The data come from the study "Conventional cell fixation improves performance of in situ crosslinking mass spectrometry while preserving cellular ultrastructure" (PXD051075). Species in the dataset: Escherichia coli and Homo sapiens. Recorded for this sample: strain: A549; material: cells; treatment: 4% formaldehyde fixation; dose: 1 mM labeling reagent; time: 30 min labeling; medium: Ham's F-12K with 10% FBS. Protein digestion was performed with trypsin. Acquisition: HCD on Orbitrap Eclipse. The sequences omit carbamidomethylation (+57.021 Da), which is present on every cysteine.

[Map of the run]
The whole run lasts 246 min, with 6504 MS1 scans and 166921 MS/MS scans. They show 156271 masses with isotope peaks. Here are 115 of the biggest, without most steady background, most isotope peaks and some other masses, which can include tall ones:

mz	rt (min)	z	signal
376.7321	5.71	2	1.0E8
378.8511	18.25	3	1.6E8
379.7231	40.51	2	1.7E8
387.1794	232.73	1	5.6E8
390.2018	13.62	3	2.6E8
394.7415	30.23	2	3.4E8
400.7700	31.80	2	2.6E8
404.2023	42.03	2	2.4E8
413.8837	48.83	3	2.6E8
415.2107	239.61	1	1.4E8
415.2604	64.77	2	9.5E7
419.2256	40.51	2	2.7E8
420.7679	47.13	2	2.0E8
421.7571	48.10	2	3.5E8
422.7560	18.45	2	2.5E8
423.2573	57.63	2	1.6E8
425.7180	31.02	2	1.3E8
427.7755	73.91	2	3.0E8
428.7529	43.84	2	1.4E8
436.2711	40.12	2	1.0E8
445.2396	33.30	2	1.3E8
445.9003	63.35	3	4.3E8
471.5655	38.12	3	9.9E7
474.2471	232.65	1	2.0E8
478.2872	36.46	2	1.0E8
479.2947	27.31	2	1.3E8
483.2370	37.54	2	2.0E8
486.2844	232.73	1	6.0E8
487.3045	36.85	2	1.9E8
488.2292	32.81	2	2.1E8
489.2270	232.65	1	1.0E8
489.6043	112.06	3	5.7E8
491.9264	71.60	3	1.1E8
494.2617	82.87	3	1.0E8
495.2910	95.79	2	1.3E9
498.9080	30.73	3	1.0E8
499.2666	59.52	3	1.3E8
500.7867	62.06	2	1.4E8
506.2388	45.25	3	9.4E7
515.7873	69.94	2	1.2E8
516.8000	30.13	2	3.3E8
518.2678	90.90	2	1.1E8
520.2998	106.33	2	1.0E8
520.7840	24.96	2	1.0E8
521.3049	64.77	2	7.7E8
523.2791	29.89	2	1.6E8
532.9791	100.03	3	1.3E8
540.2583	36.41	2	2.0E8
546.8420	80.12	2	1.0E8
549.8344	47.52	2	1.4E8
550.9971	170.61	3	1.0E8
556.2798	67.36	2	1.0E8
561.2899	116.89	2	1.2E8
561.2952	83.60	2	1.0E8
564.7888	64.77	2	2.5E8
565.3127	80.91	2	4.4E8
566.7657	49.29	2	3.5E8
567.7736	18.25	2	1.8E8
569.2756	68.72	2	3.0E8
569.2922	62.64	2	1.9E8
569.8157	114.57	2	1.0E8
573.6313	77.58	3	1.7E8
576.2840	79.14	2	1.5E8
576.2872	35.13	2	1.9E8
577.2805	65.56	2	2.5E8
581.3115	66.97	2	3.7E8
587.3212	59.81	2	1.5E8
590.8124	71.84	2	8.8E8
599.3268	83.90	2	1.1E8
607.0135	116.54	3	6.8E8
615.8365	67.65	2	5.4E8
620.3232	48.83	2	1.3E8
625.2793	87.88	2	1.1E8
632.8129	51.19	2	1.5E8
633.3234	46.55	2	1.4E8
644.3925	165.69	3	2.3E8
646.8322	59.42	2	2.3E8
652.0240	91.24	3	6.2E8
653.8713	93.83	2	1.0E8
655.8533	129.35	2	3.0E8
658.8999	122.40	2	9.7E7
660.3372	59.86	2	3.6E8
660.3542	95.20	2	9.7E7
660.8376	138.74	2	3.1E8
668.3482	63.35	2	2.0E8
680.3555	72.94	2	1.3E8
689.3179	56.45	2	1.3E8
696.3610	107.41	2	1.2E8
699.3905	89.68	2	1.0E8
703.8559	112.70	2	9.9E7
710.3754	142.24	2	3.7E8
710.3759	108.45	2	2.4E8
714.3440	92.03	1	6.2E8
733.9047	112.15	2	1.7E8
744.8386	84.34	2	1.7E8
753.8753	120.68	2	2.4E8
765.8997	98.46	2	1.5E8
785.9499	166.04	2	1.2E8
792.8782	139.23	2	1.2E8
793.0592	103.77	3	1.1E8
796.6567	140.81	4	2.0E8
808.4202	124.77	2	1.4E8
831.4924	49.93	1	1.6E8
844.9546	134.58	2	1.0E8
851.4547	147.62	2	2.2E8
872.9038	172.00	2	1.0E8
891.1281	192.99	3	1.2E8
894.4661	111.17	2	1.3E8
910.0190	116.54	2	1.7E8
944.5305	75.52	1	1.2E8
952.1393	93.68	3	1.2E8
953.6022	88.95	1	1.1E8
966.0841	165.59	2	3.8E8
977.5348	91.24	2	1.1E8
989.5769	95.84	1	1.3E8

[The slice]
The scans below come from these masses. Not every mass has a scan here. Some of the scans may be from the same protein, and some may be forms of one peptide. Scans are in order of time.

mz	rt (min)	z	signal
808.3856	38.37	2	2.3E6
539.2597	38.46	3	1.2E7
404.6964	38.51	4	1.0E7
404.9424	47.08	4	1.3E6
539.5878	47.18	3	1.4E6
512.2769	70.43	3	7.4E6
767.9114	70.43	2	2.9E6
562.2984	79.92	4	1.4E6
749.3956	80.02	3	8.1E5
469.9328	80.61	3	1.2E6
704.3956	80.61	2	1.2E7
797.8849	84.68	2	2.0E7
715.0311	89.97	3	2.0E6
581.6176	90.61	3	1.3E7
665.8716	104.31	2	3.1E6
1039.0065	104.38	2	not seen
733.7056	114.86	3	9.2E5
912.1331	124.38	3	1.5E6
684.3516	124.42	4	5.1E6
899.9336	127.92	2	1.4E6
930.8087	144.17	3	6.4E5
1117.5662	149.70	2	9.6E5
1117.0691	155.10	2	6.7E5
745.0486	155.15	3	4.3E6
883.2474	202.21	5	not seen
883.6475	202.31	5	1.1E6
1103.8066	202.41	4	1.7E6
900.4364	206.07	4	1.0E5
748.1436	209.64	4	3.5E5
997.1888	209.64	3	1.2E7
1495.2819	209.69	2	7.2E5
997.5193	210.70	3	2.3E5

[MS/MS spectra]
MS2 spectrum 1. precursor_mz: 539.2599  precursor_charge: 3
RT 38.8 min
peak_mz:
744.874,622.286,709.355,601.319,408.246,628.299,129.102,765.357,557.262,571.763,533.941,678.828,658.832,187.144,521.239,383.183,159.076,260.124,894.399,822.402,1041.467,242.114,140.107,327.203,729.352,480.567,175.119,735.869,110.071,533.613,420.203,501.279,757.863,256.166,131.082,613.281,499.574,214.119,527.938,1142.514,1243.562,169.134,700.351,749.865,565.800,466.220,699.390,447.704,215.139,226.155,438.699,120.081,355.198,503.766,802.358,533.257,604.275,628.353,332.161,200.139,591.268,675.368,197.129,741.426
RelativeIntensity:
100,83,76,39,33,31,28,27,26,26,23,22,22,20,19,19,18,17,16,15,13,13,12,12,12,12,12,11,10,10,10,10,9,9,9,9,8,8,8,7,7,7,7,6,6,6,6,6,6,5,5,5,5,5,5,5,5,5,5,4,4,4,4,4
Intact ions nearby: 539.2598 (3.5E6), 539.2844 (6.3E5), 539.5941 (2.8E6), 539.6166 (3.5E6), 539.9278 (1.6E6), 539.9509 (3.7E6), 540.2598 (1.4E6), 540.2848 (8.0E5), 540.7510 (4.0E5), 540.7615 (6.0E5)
Rank 1: TGTITTFEHAHNMR
Probability correct: 0.99
Fragment assignments:
mz,ion
622.286,y10^2+
628.299,y5
765.357,y6
557.262,y4
571.763,y9^2+
678.828,y11^2+
187.144,int. TI-CO
521.239,y8^2+
383.183,y6^2+
159.076,b2
260.124,b3
894.399,y7
1041.467,y8
242.114,b3-H2O
729.352,y12^2+
175.119,y1
110.071,imm H
420.203,y3
757.863,y13^2+
131.082,a2
613.281,y10-H2O^2+
1142.514,y9
1243.562,y10
447.704,y7^2+
215.139,int. TI
438.699,y7-H2O^2+
120.081,imm F
355.198,b4-H2O
533.257,precursor-H2O^3+
197.129,int. TI-H2O

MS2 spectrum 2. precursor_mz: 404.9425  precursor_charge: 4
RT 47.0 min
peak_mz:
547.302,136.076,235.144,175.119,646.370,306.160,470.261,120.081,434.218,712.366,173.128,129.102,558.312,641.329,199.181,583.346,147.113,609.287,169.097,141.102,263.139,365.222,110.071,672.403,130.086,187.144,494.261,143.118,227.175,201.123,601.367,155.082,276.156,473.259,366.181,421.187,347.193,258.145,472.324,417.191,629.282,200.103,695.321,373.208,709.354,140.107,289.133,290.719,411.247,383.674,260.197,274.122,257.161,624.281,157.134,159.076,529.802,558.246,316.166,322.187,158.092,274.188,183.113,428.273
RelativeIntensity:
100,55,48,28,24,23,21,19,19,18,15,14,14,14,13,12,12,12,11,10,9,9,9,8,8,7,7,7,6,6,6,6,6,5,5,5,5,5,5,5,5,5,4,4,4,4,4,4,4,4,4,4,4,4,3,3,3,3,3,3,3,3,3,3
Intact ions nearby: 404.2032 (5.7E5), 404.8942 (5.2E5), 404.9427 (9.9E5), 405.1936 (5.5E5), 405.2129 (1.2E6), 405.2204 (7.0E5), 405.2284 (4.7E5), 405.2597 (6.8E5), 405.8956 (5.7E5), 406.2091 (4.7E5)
Relative to scan 1, this peptide measures about 0.98 Da heavier. Recurring here: that scan's b2 and y1. Shifted by that mass, divided by the ion's charge: that scan's y3 to 421.187, y4 to 558.246, y5 to 629.282, y6^2+ to 383.674.
Rank 1: TGTITTFEHAHN[Deamidated]MR
Probability correct: 0.98
Fragment assignments:
mz,ion
175.119,y1
306.160,y2
120.081,imm F
110.071,imm H
421.187,y3
629.282,y5
373.208,b4
289.133,y2-NH3
383.674,y6^2+
159.076,b2
558.246,y4
158.092,y1-NH3

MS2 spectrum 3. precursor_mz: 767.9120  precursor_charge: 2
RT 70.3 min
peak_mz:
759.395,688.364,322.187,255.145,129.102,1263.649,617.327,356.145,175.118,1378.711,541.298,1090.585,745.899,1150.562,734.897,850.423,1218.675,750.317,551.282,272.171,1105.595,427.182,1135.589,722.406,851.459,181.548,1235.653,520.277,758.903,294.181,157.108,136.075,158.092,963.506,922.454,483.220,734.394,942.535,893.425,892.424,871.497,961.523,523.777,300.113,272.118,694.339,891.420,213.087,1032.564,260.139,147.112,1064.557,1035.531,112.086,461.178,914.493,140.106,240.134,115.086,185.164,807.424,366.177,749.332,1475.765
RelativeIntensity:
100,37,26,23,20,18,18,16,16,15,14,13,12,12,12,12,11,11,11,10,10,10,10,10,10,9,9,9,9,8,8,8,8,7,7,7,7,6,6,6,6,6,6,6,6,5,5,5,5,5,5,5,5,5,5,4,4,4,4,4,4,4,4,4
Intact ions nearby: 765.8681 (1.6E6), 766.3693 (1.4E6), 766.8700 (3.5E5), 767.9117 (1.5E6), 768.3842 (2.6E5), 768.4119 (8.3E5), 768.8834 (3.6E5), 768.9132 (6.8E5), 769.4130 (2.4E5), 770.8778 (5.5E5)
Rank 1: RCLYASVLTAQPR
Probability correct: 0.99
Fragment assignments:
mz,ion
759.395,precursor-NH3^2+
255.145,y2-NH3
1263.649,b11
175.118,y1
1378.711,y12
850.423,b7
1218.675,y11
272.171,y2
1105.595,y10
1135.589,b10
1235.653,a11
758.903,precursor-H2O^2+
157.108,y1-H2O
136.075,imm Y
158.092,y1-NH3
963.506,b8
942.535,y9
871.497,y8
523.777,b9-H2O^2+
300.113,b2-NH3
1064.557,b9
112.086,imm R-NH3

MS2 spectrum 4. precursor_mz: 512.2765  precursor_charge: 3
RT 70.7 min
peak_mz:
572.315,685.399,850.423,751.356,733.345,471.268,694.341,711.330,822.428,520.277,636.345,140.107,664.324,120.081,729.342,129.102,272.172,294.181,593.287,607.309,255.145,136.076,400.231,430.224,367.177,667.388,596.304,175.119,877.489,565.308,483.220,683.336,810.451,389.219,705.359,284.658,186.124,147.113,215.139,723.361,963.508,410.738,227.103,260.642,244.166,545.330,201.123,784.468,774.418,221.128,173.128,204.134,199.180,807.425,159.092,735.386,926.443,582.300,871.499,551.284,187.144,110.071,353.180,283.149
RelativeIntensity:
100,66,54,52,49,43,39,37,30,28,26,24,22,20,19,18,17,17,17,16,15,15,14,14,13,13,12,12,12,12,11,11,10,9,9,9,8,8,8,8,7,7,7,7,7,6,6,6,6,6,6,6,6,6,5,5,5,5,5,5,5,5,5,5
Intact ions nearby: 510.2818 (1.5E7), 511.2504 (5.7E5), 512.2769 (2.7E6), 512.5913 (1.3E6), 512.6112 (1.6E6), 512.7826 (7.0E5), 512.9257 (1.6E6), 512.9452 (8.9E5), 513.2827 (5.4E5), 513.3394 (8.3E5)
Same neutral mass as scan 3, at another charge and at about the same time. The peaks in common include scan 3's b7, b8, y1, y2 and y8.
Rank 1: RCLYASVLTAQPR
Probability correct: 0.99
Fragment assignments:
mz,ion
572.315,y5
685.399,y6
850.423,b7
751.356,b6
733.345,b6-H2O
471.268,y4
822.428,a7
664.324,b5
272.172,y2
593.287,b4
255.145,y2-NH3
136.076,imm Y
400.231,y3
430.224,b3
367.177,b6-H2O^2+
667.388,y6-H2O
175.119,y1
215.139,int. LT
723.361,a6
963.508,b8
784.468,y7
871.499,y8
187.144,int. LT-CO

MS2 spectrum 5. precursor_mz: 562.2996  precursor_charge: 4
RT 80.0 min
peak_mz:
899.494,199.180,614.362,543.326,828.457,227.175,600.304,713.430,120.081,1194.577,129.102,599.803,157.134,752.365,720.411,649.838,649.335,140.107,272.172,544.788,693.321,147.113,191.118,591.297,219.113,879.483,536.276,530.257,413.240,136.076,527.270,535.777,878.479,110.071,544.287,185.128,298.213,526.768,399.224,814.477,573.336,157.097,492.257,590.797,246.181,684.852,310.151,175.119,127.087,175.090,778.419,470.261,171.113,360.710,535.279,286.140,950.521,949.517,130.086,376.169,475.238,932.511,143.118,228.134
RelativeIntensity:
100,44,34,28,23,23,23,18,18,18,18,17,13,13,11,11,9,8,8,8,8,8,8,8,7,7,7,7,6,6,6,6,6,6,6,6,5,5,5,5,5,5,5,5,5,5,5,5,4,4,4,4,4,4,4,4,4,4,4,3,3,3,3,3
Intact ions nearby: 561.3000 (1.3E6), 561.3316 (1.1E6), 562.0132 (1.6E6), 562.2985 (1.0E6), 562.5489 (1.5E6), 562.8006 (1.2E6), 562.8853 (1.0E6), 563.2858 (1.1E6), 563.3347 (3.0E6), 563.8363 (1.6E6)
Rank 1: KRGHVFEESQVAGTPMFVVK
Probability correct: 0.90
Fragment assignments:
mz,ion
600.304,b10^2+ 13C
120.081,imm F
129.102,y1-H2O
599.803,b10^2+
720.411,y6
649.838,b11^2+ 13C
649.335,b11^2+
147.113,y1
536.276,b9^2+ 13C
527.270,b9-H2O^2+ 13C
535.777,b9^2+
878.479,y8
110.071,imm H
526.768,b9-H2O^2+
492.257,b8^2+
590.797,b10-H2O^2+
246.181,y2
684.852,b12^2+
360.710,y6^2+
950.521,y9 13C
949.517,y9
130.086,y1-NH3
376.169,int. PMF
475.238,int. PMFV
228.134,int. VAG

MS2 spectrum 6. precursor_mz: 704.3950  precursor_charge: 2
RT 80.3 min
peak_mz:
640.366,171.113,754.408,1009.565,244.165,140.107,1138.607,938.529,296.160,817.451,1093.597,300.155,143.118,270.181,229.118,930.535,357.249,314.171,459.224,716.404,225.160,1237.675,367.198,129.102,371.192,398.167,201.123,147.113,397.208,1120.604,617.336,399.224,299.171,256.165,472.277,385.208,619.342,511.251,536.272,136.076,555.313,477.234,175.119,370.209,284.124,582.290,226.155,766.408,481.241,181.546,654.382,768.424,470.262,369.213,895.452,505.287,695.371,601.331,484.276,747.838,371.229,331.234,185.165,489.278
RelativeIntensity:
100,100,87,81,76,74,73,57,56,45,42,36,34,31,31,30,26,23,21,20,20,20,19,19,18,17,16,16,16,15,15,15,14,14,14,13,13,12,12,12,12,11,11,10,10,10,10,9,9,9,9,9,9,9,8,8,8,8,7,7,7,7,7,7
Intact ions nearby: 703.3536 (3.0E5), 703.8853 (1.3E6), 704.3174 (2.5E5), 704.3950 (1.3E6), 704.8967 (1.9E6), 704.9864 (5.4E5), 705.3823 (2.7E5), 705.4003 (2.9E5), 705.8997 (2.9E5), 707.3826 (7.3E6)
Rank 1: VAVEAK[Propionyl]NPADLPK
Probability correct: 0.90
Fragment assignments:
mz,ion
640.366,y6
171.113,b2
754.408,y7
1009.565,y9
244.165,y2
1138.607,y10
938.529,y8
300.155,int. AVE
143.118,a2
270.181,b3
229.118,int. VE
357.249,y3
1237.675,y11
367.198,int. EAK[Propionyl]-H2O
129.102,y1-H2O
371.192,int. AVEA
398.167,int. NPAD
201.123,int. VE-CO
147.113,y1
397.208,int. PADL
1120.604,y10-H2O
399.224,b4
299.171,int. K[Propionyl]N
256.165,int. AK[Propionyl]
472.277,y4
385.208,int. EAK[Propionyl]
619.342,y11^2+
370.209,int. AK[Propionyl]N
284.124,int. PAD
226.155,y2-H2O
654.382,b6
768.424,b7
470.262,b5
505.287,y9^2+
484.276,int. VEAK[Propionyl]
371.229,a4

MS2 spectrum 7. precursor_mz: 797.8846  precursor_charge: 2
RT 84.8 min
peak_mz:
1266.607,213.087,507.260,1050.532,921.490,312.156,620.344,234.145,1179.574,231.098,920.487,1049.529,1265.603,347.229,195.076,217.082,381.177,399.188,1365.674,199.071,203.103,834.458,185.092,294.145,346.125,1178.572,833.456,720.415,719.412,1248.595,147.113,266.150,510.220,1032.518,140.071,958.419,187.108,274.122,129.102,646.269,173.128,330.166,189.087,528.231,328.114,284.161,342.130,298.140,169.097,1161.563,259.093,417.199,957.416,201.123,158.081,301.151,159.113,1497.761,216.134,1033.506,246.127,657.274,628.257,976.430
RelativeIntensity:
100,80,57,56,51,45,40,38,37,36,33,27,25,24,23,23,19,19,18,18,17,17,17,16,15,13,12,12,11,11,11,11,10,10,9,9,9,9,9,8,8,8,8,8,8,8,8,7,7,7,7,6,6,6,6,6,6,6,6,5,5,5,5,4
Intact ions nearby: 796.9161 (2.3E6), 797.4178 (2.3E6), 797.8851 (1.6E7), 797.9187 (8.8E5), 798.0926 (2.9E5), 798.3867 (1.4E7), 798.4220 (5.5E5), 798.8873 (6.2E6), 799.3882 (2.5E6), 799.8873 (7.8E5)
Rank 1: ETVSEESNVLCLSK
Probability correct: 0.99
Fragment assignments:
mz,ion
213.087,b2-H2O
507.260,y4
312.156,b3-H2O
620.344,y5
234.145,y2
231.098,b2
920.487,y8
1049.529,y9
1265.603,y11
347.229,y3
217.082,int. SE
399.188,b4-H2O
199.071,int. SE-H2O
203.103,a2
346.125,int. SEE
1178.572,y10
833.456,y7
719.412,y6
147.113,y1
187.108,int. VS
274.122,int. LC
129.102,y1-H2O
173.128,int. TV-CO
330.166,b3
189.087,int. SE-CO
528.231,b5-H2O
328.114,int. SEE-H2O
169.097,int. VS-H2O
259.093,int. EE
417.199,b4
957.416,b9-H2O
201.123,int. TV
301.151,int. SNV
159.113,int. VS-CO
216.134,y2-H2O
246.127,int. LC-CO
657.274,b6-H2O

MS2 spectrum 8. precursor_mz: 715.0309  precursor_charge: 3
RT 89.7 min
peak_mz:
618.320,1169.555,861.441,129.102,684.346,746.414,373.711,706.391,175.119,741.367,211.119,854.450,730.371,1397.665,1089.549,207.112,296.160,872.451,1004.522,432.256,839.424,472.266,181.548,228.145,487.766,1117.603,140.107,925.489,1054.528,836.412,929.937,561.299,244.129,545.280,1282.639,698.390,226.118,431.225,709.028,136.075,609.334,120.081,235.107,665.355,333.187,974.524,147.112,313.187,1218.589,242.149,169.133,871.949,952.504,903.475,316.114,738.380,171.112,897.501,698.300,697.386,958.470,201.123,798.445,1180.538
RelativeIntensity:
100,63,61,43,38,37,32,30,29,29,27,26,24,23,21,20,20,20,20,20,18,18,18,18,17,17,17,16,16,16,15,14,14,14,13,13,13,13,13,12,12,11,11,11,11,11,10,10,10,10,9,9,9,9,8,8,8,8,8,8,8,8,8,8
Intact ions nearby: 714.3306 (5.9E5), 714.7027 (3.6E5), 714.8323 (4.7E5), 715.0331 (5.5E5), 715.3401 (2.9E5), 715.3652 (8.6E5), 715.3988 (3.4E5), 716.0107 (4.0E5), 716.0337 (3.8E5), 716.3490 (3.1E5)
Rank 1: ARPFPDGLAEDIDKGEVSAR
Probability correct: 0.99
Fragment assignments:
mz,ion
618.320,y6
1169.555,b11
861.441,y8
684.346,b6
746.414,y7
373.711,y7^2+
175.119,y1
741.367,b7
211.119,b2-NH3
854.450,b8
730.371,y14^2+
1397.665,b13
1089.549,y10
432.256,y4
472.266,b4
228.145,b2
487.766,y9^2+
925.489,b9
1054.528,b10
836.412,y16^2+
561.299,y5
244.129,int. DK
545.280,y10^2+
1282.639,b12
431.225,y8^2+
709.028,precursor-H2O^3+
120.081,imm F
333.187,y3
974.524,y9
1218.589,y11
242.149,int. GLA
316.114,int. AED
171.112,int. GL
958.470,y18^2+

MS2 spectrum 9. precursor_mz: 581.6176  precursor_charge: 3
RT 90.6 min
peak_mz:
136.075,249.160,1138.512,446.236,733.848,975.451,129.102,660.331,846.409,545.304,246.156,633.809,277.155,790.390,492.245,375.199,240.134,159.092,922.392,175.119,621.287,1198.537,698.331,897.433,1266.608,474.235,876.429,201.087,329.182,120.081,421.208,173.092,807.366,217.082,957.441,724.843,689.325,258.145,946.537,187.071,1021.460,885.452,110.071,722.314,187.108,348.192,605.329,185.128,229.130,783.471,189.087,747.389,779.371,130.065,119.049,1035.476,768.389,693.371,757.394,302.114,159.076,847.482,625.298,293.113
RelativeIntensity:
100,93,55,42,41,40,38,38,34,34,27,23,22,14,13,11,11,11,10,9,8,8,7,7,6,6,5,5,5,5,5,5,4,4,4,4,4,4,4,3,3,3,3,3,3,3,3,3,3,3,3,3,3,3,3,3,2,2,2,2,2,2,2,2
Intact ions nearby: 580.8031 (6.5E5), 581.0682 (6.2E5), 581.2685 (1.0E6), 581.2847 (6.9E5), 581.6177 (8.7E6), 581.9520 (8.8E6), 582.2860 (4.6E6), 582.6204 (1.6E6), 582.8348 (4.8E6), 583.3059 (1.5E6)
Rank 1: YLAEKYEWDVAEAR
Probability correct: 0.99
Fragment assignments:
mz,ion
136.075,imm Y
249.160,a2
1138.512,y9
446.236,y4
733.848,y12^2+
975.451,y8
660.331,y6
846.409,y7
545.304,y5
246.156,y2
633.809,y10^2+
277.155,b2
790.390,y13^2+
492.245,int. AEKY
375.199,y3
240.134,int. EK-H2O
159.092,imm W
175.119,y1
1198.537,b9
698.331,y11^2+
897.433,b7
1266.608,y10
201.087,int. AE
329.182,int. AEK
421.208,int. EKY
173.092,int. AE-CO
957.441,y8-H2O
724.843,y12-H2O^2+
689.325,y11-H2O^2+
258.145,int. EK
348.192,b3
605.329,b5
185.128,int. LA
229.130,y2-NH3
768.389,b6
302.114,int. WD
625.298,y10-NH3^2+
293.113,int. YE

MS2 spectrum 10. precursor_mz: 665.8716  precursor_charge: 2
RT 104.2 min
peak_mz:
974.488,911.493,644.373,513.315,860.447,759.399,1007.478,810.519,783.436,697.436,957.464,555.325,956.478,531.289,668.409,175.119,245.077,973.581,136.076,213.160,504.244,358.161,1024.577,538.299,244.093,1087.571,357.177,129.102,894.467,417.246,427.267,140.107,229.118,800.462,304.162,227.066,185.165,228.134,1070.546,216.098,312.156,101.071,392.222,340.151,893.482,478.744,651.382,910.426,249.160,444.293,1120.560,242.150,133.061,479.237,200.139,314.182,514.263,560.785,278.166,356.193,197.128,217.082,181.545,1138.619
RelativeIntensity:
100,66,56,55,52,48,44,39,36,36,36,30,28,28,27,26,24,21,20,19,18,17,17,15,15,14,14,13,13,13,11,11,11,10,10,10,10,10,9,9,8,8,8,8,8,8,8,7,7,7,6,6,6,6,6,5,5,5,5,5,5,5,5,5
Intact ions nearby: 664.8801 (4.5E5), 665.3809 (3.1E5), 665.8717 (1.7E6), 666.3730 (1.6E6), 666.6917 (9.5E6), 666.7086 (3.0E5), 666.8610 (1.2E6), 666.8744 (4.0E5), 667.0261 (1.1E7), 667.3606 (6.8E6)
Rank 1: EDLYLK[Propionyl]PIQR
Probability correct: 0.90
Fragment assignments:
mz,ion
513.315,y4
810.519,y6
697.436,y5
175.119,y1
245.077,b2
973.581,y7
136.076,imm Y
358.161,b3
227.066,b2-H2O
101.071,imm Q
340.151,b3-H2O
217.082,a2
1138.619,b9-H2O

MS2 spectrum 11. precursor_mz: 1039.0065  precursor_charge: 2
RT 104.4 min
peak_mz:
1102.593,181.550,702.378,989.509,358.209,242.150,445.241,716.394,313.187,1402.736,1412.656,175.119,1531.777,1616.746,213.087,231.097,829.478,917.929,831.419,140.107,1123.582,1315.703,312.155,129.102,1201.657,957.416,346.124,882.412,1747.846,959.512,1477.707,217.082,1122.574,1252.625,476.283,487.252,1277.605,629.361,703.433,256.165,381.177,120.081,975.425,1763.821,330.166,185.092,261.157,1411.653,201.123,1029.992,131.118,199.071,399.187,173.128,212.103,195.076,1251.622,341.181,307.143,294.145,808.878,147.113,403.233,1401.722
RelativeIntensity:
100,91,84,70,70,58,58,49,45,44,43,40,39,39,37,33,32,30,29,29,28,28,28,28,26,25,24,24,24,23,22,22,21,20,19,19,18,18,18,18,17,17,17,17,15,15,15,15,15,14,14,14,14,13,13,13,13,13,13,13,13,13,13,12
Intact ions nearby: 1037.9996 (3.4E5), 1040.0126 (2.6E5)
Relative to scan 7, the neutral mass is about 482.24 Da heavier. Recurring here: that scan's b2, b3 and y1. Shifted by that mass: scan 7's y2 to 716.394 (y6 here), y3 to 829.478 (y7 here), y4 to 989.509 (y8 here), y5 to 1102.593 (y9 here), y6 to 1201.657 (y10 here).
Rank 1: ETVSEESNVLCLSK[Propionyl]SPNK
Probability correct: 0.90
Fragment assignments:
mz,ion
1102.593,y9
989.509,y8
358.209,y3
445.241,y4
716.394,y6
1402.736,y12
1531.777,y13
213.087,b2-H2O
231.097,b2
829.478,y7
1315.703,y11
312.155,b3-H2O
129.102,y1-H2O
1201.657,y10
957.416,b9-H2O
346.124,int. SEE
1747.846,y15
217.082,int. SE
629.361,y5
975.425,b9
330.166,b3
185.092,int. SP
261.157,y2
201.123,int. TV
199.071,int. SE-H2O
399.187,b4-H2O
173.128,int. TV-CO
212.103,int. PN
341.181,y3-NH3
147.113,y1

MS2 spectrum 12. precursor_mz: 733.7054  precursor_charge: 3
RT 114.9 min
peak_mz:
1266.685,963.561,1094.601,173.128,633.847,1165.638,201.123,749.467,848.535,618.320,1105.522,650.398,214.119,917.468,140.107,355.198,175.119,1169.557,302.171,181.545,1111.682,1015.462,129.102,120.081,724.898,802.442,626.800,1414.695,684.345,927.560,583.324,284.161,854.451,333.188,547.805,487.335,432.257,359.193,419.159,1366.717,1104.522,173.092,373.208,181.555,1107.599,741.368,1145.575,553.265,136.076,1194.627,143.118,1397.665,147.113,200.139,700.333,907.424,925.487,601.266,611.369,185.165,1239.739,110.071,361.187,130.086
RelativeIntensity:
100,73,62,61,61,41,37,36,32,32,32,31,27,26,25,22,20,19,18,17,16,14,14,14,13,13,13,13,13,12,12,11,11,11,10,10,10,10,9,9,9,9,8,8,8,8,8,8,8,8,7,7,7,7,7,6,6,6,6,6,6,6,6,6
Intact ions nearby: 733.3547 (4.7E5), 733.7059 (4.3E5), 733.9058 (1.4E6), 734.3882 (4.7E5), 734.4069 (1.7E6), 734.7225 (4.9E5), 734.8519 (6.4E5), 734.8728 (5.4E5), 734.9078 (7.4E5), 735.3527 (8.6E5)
Compared with scan 8, the neutral mass is about 56.02 Da heavier. The peaks in common include that scan's b8, b9, b11, b13, y1, y3, y4 and y6. Moved by the same mass: scan 8's y7 to 802.442, y8 to 917.468, y10 to 1145.575.
Rank 1: ARPFPDGLAEDIDK[Propionyl]GEVSAR
Probability correct: 0.90
Fragment assignments:
mz,ion
618.320,y6
917.468,y8
175.119,y1
1169.557,b11
120.081,imm F
802.442,y7
684.345,b6
854.451,b8
333.188,y3
432.257,y4
741.368,b7
1145.575,y10
1397.665,b13
925.487,b9

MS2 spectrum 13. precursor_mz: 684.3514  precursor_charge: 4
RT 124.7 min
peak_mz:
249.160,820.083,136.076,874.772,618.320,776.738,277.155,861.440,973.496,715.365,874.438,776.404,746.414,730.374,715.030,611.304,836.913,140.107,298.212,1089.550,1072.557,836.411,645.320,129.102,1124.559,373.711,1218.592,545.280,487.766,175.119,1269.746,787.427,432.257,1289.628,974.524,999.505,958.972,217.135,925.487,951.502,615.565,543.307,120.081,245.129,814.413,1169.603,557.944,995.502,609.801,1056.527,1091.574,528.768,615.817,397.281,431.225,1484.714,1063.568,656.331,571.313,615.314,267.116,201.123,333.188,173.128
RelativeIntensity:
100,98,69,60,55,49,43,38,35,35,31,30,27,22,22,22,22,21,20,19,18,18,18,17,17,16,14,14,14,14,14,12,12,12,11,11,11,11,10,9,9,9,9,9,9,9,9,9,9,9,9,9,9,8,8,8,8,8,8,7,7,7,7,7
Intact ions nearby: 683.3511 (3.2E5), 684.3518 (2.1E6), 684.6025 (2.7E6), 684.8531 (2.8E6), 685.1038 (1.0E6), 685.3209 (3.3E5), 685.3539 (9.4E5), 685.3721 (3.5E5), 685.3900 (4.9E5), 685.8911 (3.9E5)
Against scan 12, the neutral mass is about 535.28 Da heavier. The peaks in common include scan 12's y1, y3, y4 and y6.
Rank 1: LYMK[Propionyl]ARPFPDGLAEDIDKGEVSAR
Probability correct: 0.90
Fragment assignments:
mz,ion
249.160,a2
820.083,y22^3+
136.076,imm Y
874.772,y23^3+ 13C
618.320,y6
776.738,y21^3+ 13C
277.155,b2
861.440,y8
715.365,y20^3+ 13C
874.438,y23^3+
776.404,y21^3+
746.414,y7
730.374,y14^2+
715.030,y20^3+
836.913,y16^2+ 13C
1089.550,y10
836.411,y16^2+
645.320,y12^2+
373.711,y7^2+
1218.592,y11
545.280,y10^2+
487.766,y9^2+
175.119,y1
432.257,y4
1289.628,y12
974.524,y9
217.135,int. PF-CO
615.565,y22^4+ 13C
543.307,int. MK[Propionyl]AR
120.081,imm F
245.129,int. PF
814.413,b14-H2O^2+
557.944,y16^3+
609.801,y11^2+
615.817,y22^4+ 13C2
431.225,y8^2+
1063.568,b8
615.314,y22^4+
333.188,y3

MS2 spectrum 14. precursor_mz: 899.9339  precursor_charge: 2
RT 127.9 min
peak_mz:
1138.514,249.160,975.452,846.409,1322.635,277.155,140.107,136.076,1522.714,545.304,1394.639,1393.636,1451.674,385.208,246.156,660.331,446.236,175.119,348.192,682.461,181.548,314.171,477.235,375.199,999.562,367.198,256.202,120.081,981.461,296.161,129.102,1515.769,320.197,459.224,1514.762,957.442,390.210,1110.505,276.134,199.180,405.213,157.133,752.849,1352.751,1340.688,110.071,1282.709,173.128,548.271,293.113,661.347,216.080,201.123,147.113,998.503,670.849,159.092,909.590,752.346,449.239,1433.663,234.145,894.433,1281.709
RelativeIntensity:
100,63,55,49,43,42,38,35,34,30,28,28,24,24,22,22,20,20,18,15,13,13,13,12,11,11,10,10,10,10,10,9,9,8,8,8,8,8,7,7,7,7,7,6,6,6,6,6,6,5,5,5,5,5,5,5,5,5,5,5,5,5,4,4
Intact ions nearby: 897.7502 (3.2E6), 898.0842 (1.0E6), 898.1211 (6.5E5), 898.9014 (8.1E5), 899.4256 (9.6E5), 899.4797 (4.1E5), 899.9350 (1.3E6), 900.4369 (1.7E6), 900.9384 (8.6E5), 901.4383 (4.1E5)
Relative to scan 9, the neutral mass is about 56.02 Da heavier. Recurring here: scan 9's y2, y3, y4, y5, y6, y7, y8 and y9. Moved by the same mass: scan 9's y10 to 1322.635.
Rank 1: YLAEK[Propionyl]YEWDVAEAR
Probability correct: 0.90
Fragment assignments:
mz,ion
1138.514,y9
249.160,a2
975.452,y8
846.409,y7
1322.635,y10
277.155,b2
136.076,imm Y
1522.714,y12
545.304,y5
1451.674,y11
385.208,int. AEK[Propionyl]
246.156,y2
660.331,y6
446.236,y4
175.119,y1
348.192,b3
314.171,int. EK[Propionyl]
477.235,b4
375.199,y3
367.198,int. AEK[Propionyl]-H2O
296.161,int. EK[Propionyl]-H2O
320.197,a3
459.224,b4-H2O
957.442,y8-H2O
752.849,y12-H2O^2+
548.271,int. AEK[Propionyl]Y
293.113,int. YE
159.092,imm W
449.239,a4
1433.663,y11-H2O

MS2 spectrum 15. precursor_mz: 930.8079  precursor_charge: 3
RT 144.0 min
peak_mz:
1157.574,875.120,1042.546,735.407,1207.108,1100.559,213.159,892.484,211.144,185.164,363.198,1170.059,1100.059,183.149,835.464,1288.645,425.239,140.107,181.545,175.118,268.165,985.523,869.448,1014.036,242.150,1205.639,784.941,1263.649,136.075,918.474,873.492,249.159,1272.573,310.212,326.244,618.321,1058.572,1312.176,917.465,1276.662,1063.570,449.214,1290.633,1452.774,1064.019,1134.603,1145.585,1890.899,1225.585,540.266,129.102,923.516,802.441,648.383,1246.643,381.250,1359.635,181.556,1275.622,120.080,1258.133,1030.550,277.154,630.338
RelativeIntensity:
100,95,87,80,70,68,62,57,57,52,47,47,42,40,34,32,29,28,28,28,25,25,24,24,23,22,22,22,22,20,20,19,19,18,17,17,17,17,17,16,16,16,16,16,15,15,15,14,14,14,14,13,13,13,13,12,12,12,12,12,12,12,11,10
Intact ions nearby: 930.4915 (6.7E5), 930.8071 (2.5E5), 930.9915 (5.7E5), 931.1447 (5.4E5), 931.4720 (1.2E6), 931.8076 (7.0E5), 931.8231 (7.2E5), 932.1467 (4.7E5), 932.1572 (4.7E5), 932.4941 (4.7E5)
Rank 1: LYMK[Propionyl]ARPFPDGLAEDIDK[Propionyl]GEVSAR
Probability correct: 0.40
Fragment assignments:
mz,ion
1100.559,y20^2+ 13C
1100.059,y20^2+
175.118,y1
136.075,imm Y
249.159,a2
618.321,y6
917.465,y8
1063.570,b8
1145.585,y10
802.441,y7
120.080,imm F
1030.550,y9
277.154,b2

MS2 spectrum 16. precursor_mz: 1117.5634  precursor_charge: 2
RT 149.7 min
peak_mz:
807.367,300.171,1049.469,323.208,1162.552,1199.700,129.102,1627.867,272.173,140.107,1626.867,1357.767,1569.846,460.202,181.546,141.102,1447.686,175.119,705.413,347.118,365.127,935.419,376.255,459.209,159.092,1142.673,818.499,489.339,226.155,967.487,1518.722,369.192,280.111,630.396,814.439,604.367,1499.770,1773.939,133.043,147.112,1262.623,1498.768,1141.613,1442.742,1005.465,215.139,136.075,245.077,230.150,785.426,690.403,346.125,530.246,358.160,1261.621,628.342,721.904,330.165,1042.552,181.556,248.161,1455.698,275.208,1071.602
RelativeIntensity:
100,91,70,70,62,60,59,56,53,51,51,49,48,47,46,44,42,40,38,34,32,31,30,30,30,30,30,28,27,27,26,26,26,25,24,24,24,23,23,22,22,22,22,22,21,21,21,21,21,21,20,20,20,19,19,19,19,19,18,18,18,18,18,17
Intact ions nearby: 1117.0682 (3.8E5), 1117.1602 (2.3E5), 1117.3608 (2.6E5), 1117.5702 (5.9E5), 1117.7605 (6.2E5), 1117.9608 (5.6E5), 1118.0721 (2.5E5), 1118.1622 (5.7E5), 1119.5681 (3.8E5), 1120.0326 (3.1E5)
Rank 1: unidentified

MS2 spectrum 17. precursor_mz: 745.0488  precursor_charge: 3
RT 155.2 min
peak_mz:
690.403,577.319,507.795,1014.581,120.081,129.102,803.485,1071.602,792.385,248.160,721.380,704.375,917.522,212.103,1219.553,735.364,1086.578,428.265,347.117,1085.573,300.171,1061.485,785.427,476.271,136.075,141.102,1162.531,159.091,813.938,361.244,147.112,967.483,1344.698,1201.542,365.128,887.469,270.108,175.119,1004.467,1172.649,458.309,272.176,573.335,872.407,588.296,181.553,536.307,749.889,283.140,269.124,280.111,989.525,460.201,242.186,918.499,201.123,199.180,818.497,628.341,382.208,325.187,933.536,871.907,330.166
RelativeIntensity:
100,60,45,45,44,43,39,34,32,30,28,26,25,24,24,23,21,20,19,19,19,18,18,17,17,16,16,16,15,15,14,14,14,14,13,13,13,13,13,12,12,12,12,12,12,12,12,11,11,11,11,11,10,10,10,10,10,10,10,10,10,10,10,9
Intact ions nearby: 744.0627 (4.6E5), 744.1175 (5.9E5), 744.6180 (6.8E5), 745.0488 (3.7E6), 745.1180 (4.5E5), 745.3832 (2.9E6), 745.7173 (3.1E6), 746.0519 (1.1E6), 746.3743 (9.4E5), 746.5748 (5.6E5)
Rank 1: KIWCFGPDGTGPNILTDITK
Probability correct: 0.99
Fragment assignments:
mz,ion
690.403,y6
577.319,y5
507.795,y9^2+
1014.581,y9
120.081,imm F
129.102,y1-H2O
803.485,y7
1071.602,y10
792.385,b6
248.160,y2
721.380,y14^2+
917.522,y8
212.103,int. PN
1219.553,b11
735.364,b5
428.265,b3
347.117,int. WC
300.171,int. IW
1061.485,b9
476.271,y4
1162.531,b10
159.091,imm W
361.244,y3
147.112,y1
1344.698,y13
1201.542,b11-H2O
365.128,int. CFG
270.108,int. GPD
1004.467,b8
1172.649,y11
272.176,int. IW-CO
872.407,b7-NH3
588.296,b4
536.307,y10^2+
749.889,y15^2+
269.124,int. GPN
460.201,int. IWC
242.186,b2
382.208,int. GPNI
325.187,int. PNI
330.166,int. LTD
Likely also present: GHNCPKPVLNFYEANFPANVMDVIAR, charge 4, m/z 744.12; its peaks: y1 175.119, y4 458.309, y5 573.335, y6 704.375, y10 1085.573

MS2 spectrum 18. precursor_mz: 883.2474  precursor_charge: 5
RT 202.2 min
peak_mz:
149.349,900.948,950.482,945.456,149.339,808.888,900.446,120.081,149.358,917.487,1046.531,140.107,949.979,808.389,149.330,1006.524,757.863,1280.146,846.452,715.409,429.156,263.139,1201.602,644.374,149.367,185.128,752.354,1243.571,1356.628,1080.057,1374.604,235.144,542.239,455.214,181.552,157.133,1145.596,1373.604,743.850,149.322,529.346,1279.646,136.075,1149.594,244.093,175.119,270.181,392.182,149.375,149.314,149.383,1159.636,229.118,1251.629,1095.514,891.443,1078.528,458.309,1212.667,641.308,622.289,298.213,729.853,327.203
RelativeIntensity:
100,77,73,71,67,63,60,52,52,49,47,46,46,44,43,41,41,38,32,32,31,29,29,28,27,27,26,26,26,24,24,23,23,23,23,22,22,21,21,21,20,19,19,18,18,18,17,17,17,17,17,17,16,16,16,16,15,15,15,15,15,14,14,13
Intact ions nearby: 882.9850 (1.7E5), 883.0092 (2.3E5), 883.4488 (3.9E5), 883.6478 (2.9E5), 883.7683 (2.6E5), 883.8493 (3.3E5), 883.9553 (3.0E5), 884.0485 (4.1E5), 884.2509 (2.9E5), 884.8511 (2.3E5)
Rank 1: YVEPIEDVPCGNIVGLVGVDQFLVK[Propionyl]TGTITTFEHAHNMR
Probability correct: 0.40
Fragment assignments:
mz,ion
900.948,y15^2+ 13C
950.482,y16^2+ 13C
945.456,b8
808.888,y14^2+ 13C
900.446,y15^2+
120.081,imm F
949.979,y16^2+
808.389,y14^2+
1006.524,y17^2+
757.863,y13^2+
1280.146,y22^2+ 13C
429.156,int. PCGN
263.139,b2
1201.602,y20^2+
1243.571,y10
1080.057,y18^2+
1374.604,b12 13C
235.144,a2
542.239,int. PCGNI
455.214,int. PIED
1373.604,b12
1279.646,y22^2+
136.075,imm Y
175.119,y1
270.181,int. IVG
392.182,b3
891.443,y15-H2O^2+
641.308,int. PCGNIV
622.289,y10^2+
327.203,int. NIV

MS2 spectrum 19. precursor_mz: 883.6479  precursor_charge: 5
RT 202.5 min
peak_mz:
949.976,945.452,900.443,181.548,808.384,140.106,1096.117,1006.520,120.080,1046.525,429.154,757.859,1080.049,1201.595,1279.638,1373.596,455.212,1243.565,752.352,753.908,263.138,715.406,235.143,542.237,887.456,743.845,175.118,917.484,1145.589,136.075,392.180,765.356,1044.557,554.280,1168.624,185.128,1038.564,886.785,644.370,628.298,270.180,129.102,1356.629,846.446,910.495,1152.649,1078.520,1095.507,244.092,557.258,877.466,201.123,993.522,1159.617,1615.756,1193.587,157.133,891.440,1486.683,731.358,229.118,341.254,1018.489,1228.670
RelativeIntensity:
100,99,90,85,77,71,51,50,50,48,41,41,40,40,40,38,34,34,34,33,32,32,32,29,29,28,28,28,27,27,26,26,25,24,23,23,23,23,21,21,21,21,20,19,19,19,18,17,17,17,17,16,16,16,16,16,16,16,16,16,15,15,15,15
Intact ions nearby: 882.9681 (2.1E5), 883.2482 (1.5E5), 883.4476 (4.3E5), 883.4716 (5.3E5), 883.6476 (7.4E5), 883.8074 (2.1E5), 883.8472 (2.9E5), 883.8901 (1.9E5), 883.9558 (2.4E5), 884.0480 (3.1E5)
Rank 1: YVEPIEDVPCGNIVGLVGVDQFLVK[Propionyl]TGTITTFEHAHNMR isolated at M+2
Probability correct: 0.90
Fragment assignments:
mz,ion
949.976,y16^2+
945.452,b8
900.443,y15^2+
808.384,y14^2+
1006.520,y17^2+
120.080,imm F
429.154,int. PCGN
757.859,y13^2+
1080.049,y18^2+
1201.595,y20^2+
1279.638,y22^2+
1373.596,b12
455.212,int. PIED
1243.565,y10
263.138,b2
235.143,a2
542.237,int. PCGNI
175.118,y1
136.075,imm Y
392.180,b3
765.356,y6
554.280,int. PIEDV
628.298,y5
270.180,int. IVG
244.092,int. DQ
557.258,y4
201.123,int. VE-CO
1615.756,y14
891.440,y15-H2O^2+
1486.683,b13
731.358,b6
229.118,int. VE

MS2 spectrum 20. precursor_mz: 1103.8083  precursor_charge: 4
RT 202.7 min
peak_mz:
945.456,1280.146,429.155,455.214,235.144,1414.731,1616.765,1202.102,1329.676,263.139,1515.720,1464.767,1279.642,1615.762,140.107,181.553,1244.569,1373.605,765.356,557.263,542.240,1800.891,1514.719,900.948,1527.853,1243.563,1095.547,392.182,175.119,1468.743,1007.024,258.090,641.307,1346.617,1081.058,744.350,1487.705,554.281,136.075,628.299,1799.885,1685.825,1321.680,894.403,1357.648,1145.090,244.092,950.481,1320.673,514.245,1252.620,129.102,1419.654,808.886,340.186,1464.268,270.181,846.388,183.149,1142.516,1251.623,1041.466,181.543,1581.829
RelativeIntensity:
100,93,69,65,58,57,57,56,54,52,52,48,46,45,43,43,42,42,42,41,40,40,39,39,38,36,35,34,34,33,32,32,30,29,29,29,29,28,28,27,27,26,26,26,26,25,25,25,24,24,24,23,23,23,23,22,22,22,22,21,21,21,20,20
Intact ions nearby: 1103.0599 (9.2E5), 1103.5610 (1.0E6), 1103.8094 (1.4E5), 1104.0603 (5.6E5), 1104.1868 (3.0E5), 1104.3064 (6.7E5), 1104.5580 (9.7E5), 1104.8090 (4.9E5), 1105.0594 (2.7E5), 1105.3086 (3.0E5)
Rank 1: YVEPIEDVPCGNIVGLVGVDQFLVK[Propionyl]TGTITTFEHAHNMR
Probability correct: 0.40
Fragment assignments:
mz,ion
945.456,b8
1280.146,y22^2+ 13C
429.155,int. PCGN
455.214,int. PIED
235.144,a2
1616.765,y14 13C
263.139,b2
1515.720,y13 13C
1279.642,y22^2+
1615.762,y14
1244.569,y10 13C
1373.605,b12
765.356,y6
557.263,y4
542.240,int. PCGNI
1800.891,y15 13C
1514.719,y13
1243.563,y10
392.182,b3
175.119,y1
641.307,int. PCGNIV
554.281,int. PIEDV
136.075,imm Y
628.299,y5
1799.885,y15
894.403,y7
1320.673,y23-NH3^2+
340.186,int. EPI
270.181,int. IVG
846.388,b7
1142.516,y9
1041.466,y8

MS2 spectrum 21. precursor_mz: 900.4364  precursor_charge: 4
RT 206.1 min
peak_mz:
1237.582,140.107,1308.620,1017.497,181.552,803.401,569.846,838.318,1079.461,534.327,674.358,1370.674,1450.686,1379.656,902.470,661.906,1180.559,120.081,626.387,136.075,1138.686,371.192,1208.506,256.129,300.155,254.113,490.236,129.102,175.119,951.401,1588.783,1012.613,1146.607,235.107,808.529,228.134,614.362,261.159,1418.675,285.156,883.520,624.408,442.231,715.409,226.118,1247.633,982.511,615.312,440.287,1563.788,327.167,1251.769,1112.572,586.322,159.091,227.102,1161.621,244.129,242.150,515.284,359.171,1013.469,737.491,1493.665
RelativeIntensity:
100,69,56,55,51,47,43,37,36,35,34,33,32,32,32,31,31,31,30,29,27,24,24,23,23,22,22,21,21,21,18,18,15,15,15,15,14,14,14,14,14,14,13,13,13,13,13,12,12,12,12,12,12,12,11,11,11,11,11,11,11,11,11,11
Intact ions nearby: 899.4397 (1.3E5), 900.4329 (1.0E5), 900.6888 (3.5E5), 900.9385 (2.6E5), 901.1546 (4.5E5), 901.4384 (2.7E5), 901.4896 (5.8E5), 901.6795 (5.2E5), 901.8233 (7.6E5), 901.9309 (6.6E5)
Rank 1: GVQYLNEIKDSVVAGFQWATK[Propionyl]EGALCEENMR
Probability correct: 0.40
Fragment assignments:
mz,ion
1017.497,b27^3+
838.318,y6
1079.461,y9
120.081,imm F
136.075,imm Y
371.192,int. K[Propionyl]EG
1208.506,y10
129.102,a2
175.119,y1
951.401,y7
228.134,int. VAG
285.156,b3
442.231,int. K[Propionyl]EGA
1247.633,b11
615.312,b11-H2O^2+
159.091,imm W
242.150,int. GAL
359.171,int. WAT
1013.469,y16^2+
1493.665,y12

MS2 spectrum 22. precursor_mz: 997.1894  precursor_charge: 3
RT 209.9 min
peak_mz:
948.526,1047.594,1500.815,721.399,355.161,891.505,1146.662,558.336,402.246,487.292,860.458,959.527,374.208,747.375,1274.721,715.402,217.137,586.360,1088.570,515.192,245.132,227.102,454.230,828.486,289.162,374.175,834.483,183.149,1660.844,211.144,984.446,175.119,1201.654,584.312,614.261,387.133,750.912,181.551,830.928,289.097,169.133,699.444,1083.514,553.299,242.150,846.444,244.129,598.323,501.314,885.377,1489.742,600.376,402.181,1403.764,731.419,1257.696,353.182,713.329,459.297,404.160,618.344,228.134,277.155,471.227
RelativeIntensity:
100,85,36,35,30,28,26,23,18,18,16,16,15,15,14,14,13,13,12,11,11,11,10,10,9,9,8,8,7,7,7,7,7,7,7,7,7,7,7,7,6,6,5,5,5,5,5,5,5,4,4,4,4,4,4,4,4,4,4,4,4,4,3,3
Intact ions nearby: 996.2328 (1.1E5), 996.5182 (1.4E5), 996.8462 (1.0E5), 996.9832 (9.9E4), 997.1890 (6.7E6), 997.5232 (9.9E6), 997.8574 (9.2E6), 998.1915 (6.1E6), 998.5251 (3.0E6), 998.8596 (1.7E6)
Rank 1: LMEPIYLVEIQCPEQVVGGIYGVLNR
Probability correct: 0.99
Fragment assignments:
mz,ion
948.526,y9
1047.594,y10
1500.815,y14
721.399,y6
355.161,int. PEQ
891.505,y8
1146.662,y11
558.336,y5
402.246,y3
487.292,int. PIYL
860.458,b7
959.527,b8
374.208,int. PIY
747.375,b6
1274.721,y12
715.402,int. PIYLVE
217.137,a2
586.360,int. PIYLV
1088.570,b9
515.192,int. QCPE
245.132,b2
227.102,int. EP
454.230,int. PEQV
289.162,y2
374.175,b3
834.483,y7
183.149,int. PI-CO
1660.844,y15
211.144,int. PI
175.119,y1
1201.654,b10
584.312,b5
387.133,int. CPE
750.912,y14^2+
830.928,y15^2+
289.097,int. QC
553.299,int. PEQVV
242.150,int. IQ
501.314,y4
1489.742,b12
402.181,int. IQC
1403.764,y13
1257.696,y12-NH3
228.134,int. QV
277.155,int. IY
471.227,b4

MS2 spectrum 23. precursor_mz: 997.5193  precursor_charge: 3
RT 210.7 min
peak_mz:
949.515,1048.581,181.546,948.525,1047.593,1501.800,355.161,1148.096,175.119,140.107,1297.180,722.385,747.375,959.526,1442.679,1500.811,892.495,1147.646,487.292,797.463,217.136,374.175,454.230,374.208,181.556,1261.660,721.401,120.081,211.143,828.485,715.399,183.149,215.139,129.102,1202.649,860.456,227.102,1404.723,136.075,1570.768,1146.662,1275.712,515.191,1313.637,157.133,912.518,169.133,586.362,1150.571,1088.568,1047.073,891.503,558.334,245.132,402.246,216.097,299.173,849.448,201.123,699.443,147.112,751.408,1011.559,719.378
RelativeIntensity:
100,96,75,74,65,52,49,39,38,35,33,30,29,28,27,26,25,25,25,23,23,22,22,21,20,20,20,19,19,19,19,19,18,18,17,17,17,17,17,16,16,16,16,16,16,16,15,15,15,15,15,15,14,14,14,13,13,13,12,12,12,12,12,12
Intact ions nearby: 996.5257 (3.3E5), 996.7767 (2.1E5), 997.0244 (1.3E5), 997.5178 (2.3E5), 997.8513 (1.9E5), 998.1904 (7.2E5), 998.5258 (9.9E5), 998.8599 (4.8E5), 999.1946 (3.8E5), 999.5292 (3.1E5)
Relative to scan 22, the neutral mass is about 0.99 Da heavier. Shared peaks include scan 22's y1, y3, y5, y6, y8, y9, y10 and y11. Shifted by that mass, divided by the ion's charge: that scan's y12 to 1275.712, y14 to 1501.800, y14^2+ to 751.408.
Rank 1: LMEPIYLVEIQCPEQ[Deamidated]VVGGIYGVLNR
Probability correct: 0.95
Fragment assignments:
mz,ion
948.525,y9
1047.593,y10
1501.800,y14
175.119,y1
747.375,b6
959.526,b8
487.292,int. PIYL
217.136,a2
374.175,b3
374.208,int. PIY
721.401,y6
715.399,int. PIYLVE
860.456,b7
136.075,imm Y
1146.662,y11
1275.712,y12
515.191,int. QCPE
586.362,int. PIYLV
1088.568,b9
891.503,y8
558.334,y5
245.132,b2
402.246,y3
751.408,y14^2+
719.378,a6

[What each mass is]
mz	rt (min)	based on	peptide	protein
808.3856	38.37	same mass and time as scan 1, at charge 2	TGTITTFEHAHNMR	EEF2
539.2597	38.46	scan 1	TGTITTFEHAHNMR	EEF2
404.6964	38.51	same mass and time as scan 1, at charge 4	TGTITTFEHAHNMR	EEF2
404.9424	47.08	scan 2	TGTITTFEHAHN[Deamidated]MR	EEF2
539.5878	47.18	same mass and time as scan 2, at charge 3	TGTITTFEHAHN[Deamidated]MR	EEF2
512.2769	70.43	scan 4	RCLYASVLTAQPR	EEF2
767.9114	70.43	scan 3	RCLYASVLTAQPR	EEF2
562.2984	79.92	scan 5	KRGHVFEESQVAGTPMFVVK	EEF2
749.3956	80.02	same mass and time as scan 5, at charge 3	KRGHVFEESQVAGTPMFVVK	EEF2
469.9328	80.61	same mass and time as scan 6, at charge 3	VAVEAK[Propionyl]NPADLPK	EEF2
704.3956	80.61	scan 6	VAVEAK[Propionyl]NPADLPK	EEF2
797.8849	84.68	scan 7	ETVSEESNVLCLSK	EEF2
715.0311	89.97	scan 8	ARPFPDGLAEDIDKGEVSAR	EEF2
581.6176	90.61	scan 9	YLAEKYEWDVAEAR	EEF2
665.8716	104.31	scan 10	EDLYLK[Propionyl]PIQR	EEF2
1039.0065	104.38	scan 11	ETVSEESNVLCLSK[Propionyl]SPNK	EEF2
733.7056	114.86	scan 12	ARPFPDGLAEDIDK[Propionyl]GEVSAR	EEF2
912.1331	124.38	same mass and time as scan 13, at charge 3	LYMK[Propionyl]ARPFPDGLAEDIDKGEVSAR	EEF2
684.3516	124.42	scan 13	LYMK[Propionyl]ARPFPDGLAEDIDKGEVSAR	EEF2
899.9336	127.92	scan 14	YLAEK[Propionyl]YEWDVAEAR	EEF2
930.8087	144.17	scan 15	LYMK[Propionyl]ARPFPDGLAEDIDK[Propionyl]GEVSAR (only a guess)	EEF2, if the peptide is right
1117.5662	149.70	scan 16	not assigned	-
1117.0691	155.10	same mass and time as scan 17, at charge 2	KIWCFGPDGTGPNILTDITK	EEF2
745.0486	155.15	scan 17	KIWCFGPDGTGPNILTDITK	EEF2
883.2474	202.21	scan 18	YVEPIEDVPCGNIVGLVGVDQFLVK[Propionyl]TGTITTFEHAHNMR (only a guess)	EEF2, if the peptide is right
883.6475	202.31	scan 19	YVEPIEDVPCGNIVGLVGVDQFLVK[Propionyl]TGTITTFEHAHNMR isolated at M+2	EEF2
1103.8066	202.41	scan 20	YVEPIEDVPCGNIVGLVGVDQFLVK[Propionyl]TGTITTFEHAHNMR (only a guess)	EEF2, if the peptide is right
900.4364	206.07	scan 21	GVQYLNEIKDSVVAGFQWATK[Propionyl]EGALCEENMR (only a guess)	EEF2, if the peptide is right
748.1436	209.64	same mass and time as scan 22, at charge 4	LMEPIYLVEIQCPEQVVGGIYGVLNR	EEF2
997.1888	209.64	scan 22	LMEPIYLVEIQCPEQVVGGIYGVLNR	EEF2
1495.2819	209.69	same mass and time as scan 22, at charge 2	LMEPIYLVEIQCPEQVVGGIYGVLNR	EEF2
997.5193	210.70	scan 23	LMEPIYLVEIQCPEQ[Deamidated]VVGGIYGVLNR	EEF2

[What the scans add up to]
- Scans 1, 2, 3, 4, 5, 6, 7, 8, 9, 10, 11, 12, 13, 14, 17, 19, 22 and 23: 13 peptides of Elongation factor 2 (EEF2, P13639). These scans cover residues 440-449, 457-495, 507-519, 581-598, 602-625, 634-667 and 727-785 of its 858 residues. Scans 15, 18, 20 and 21 may belong here too.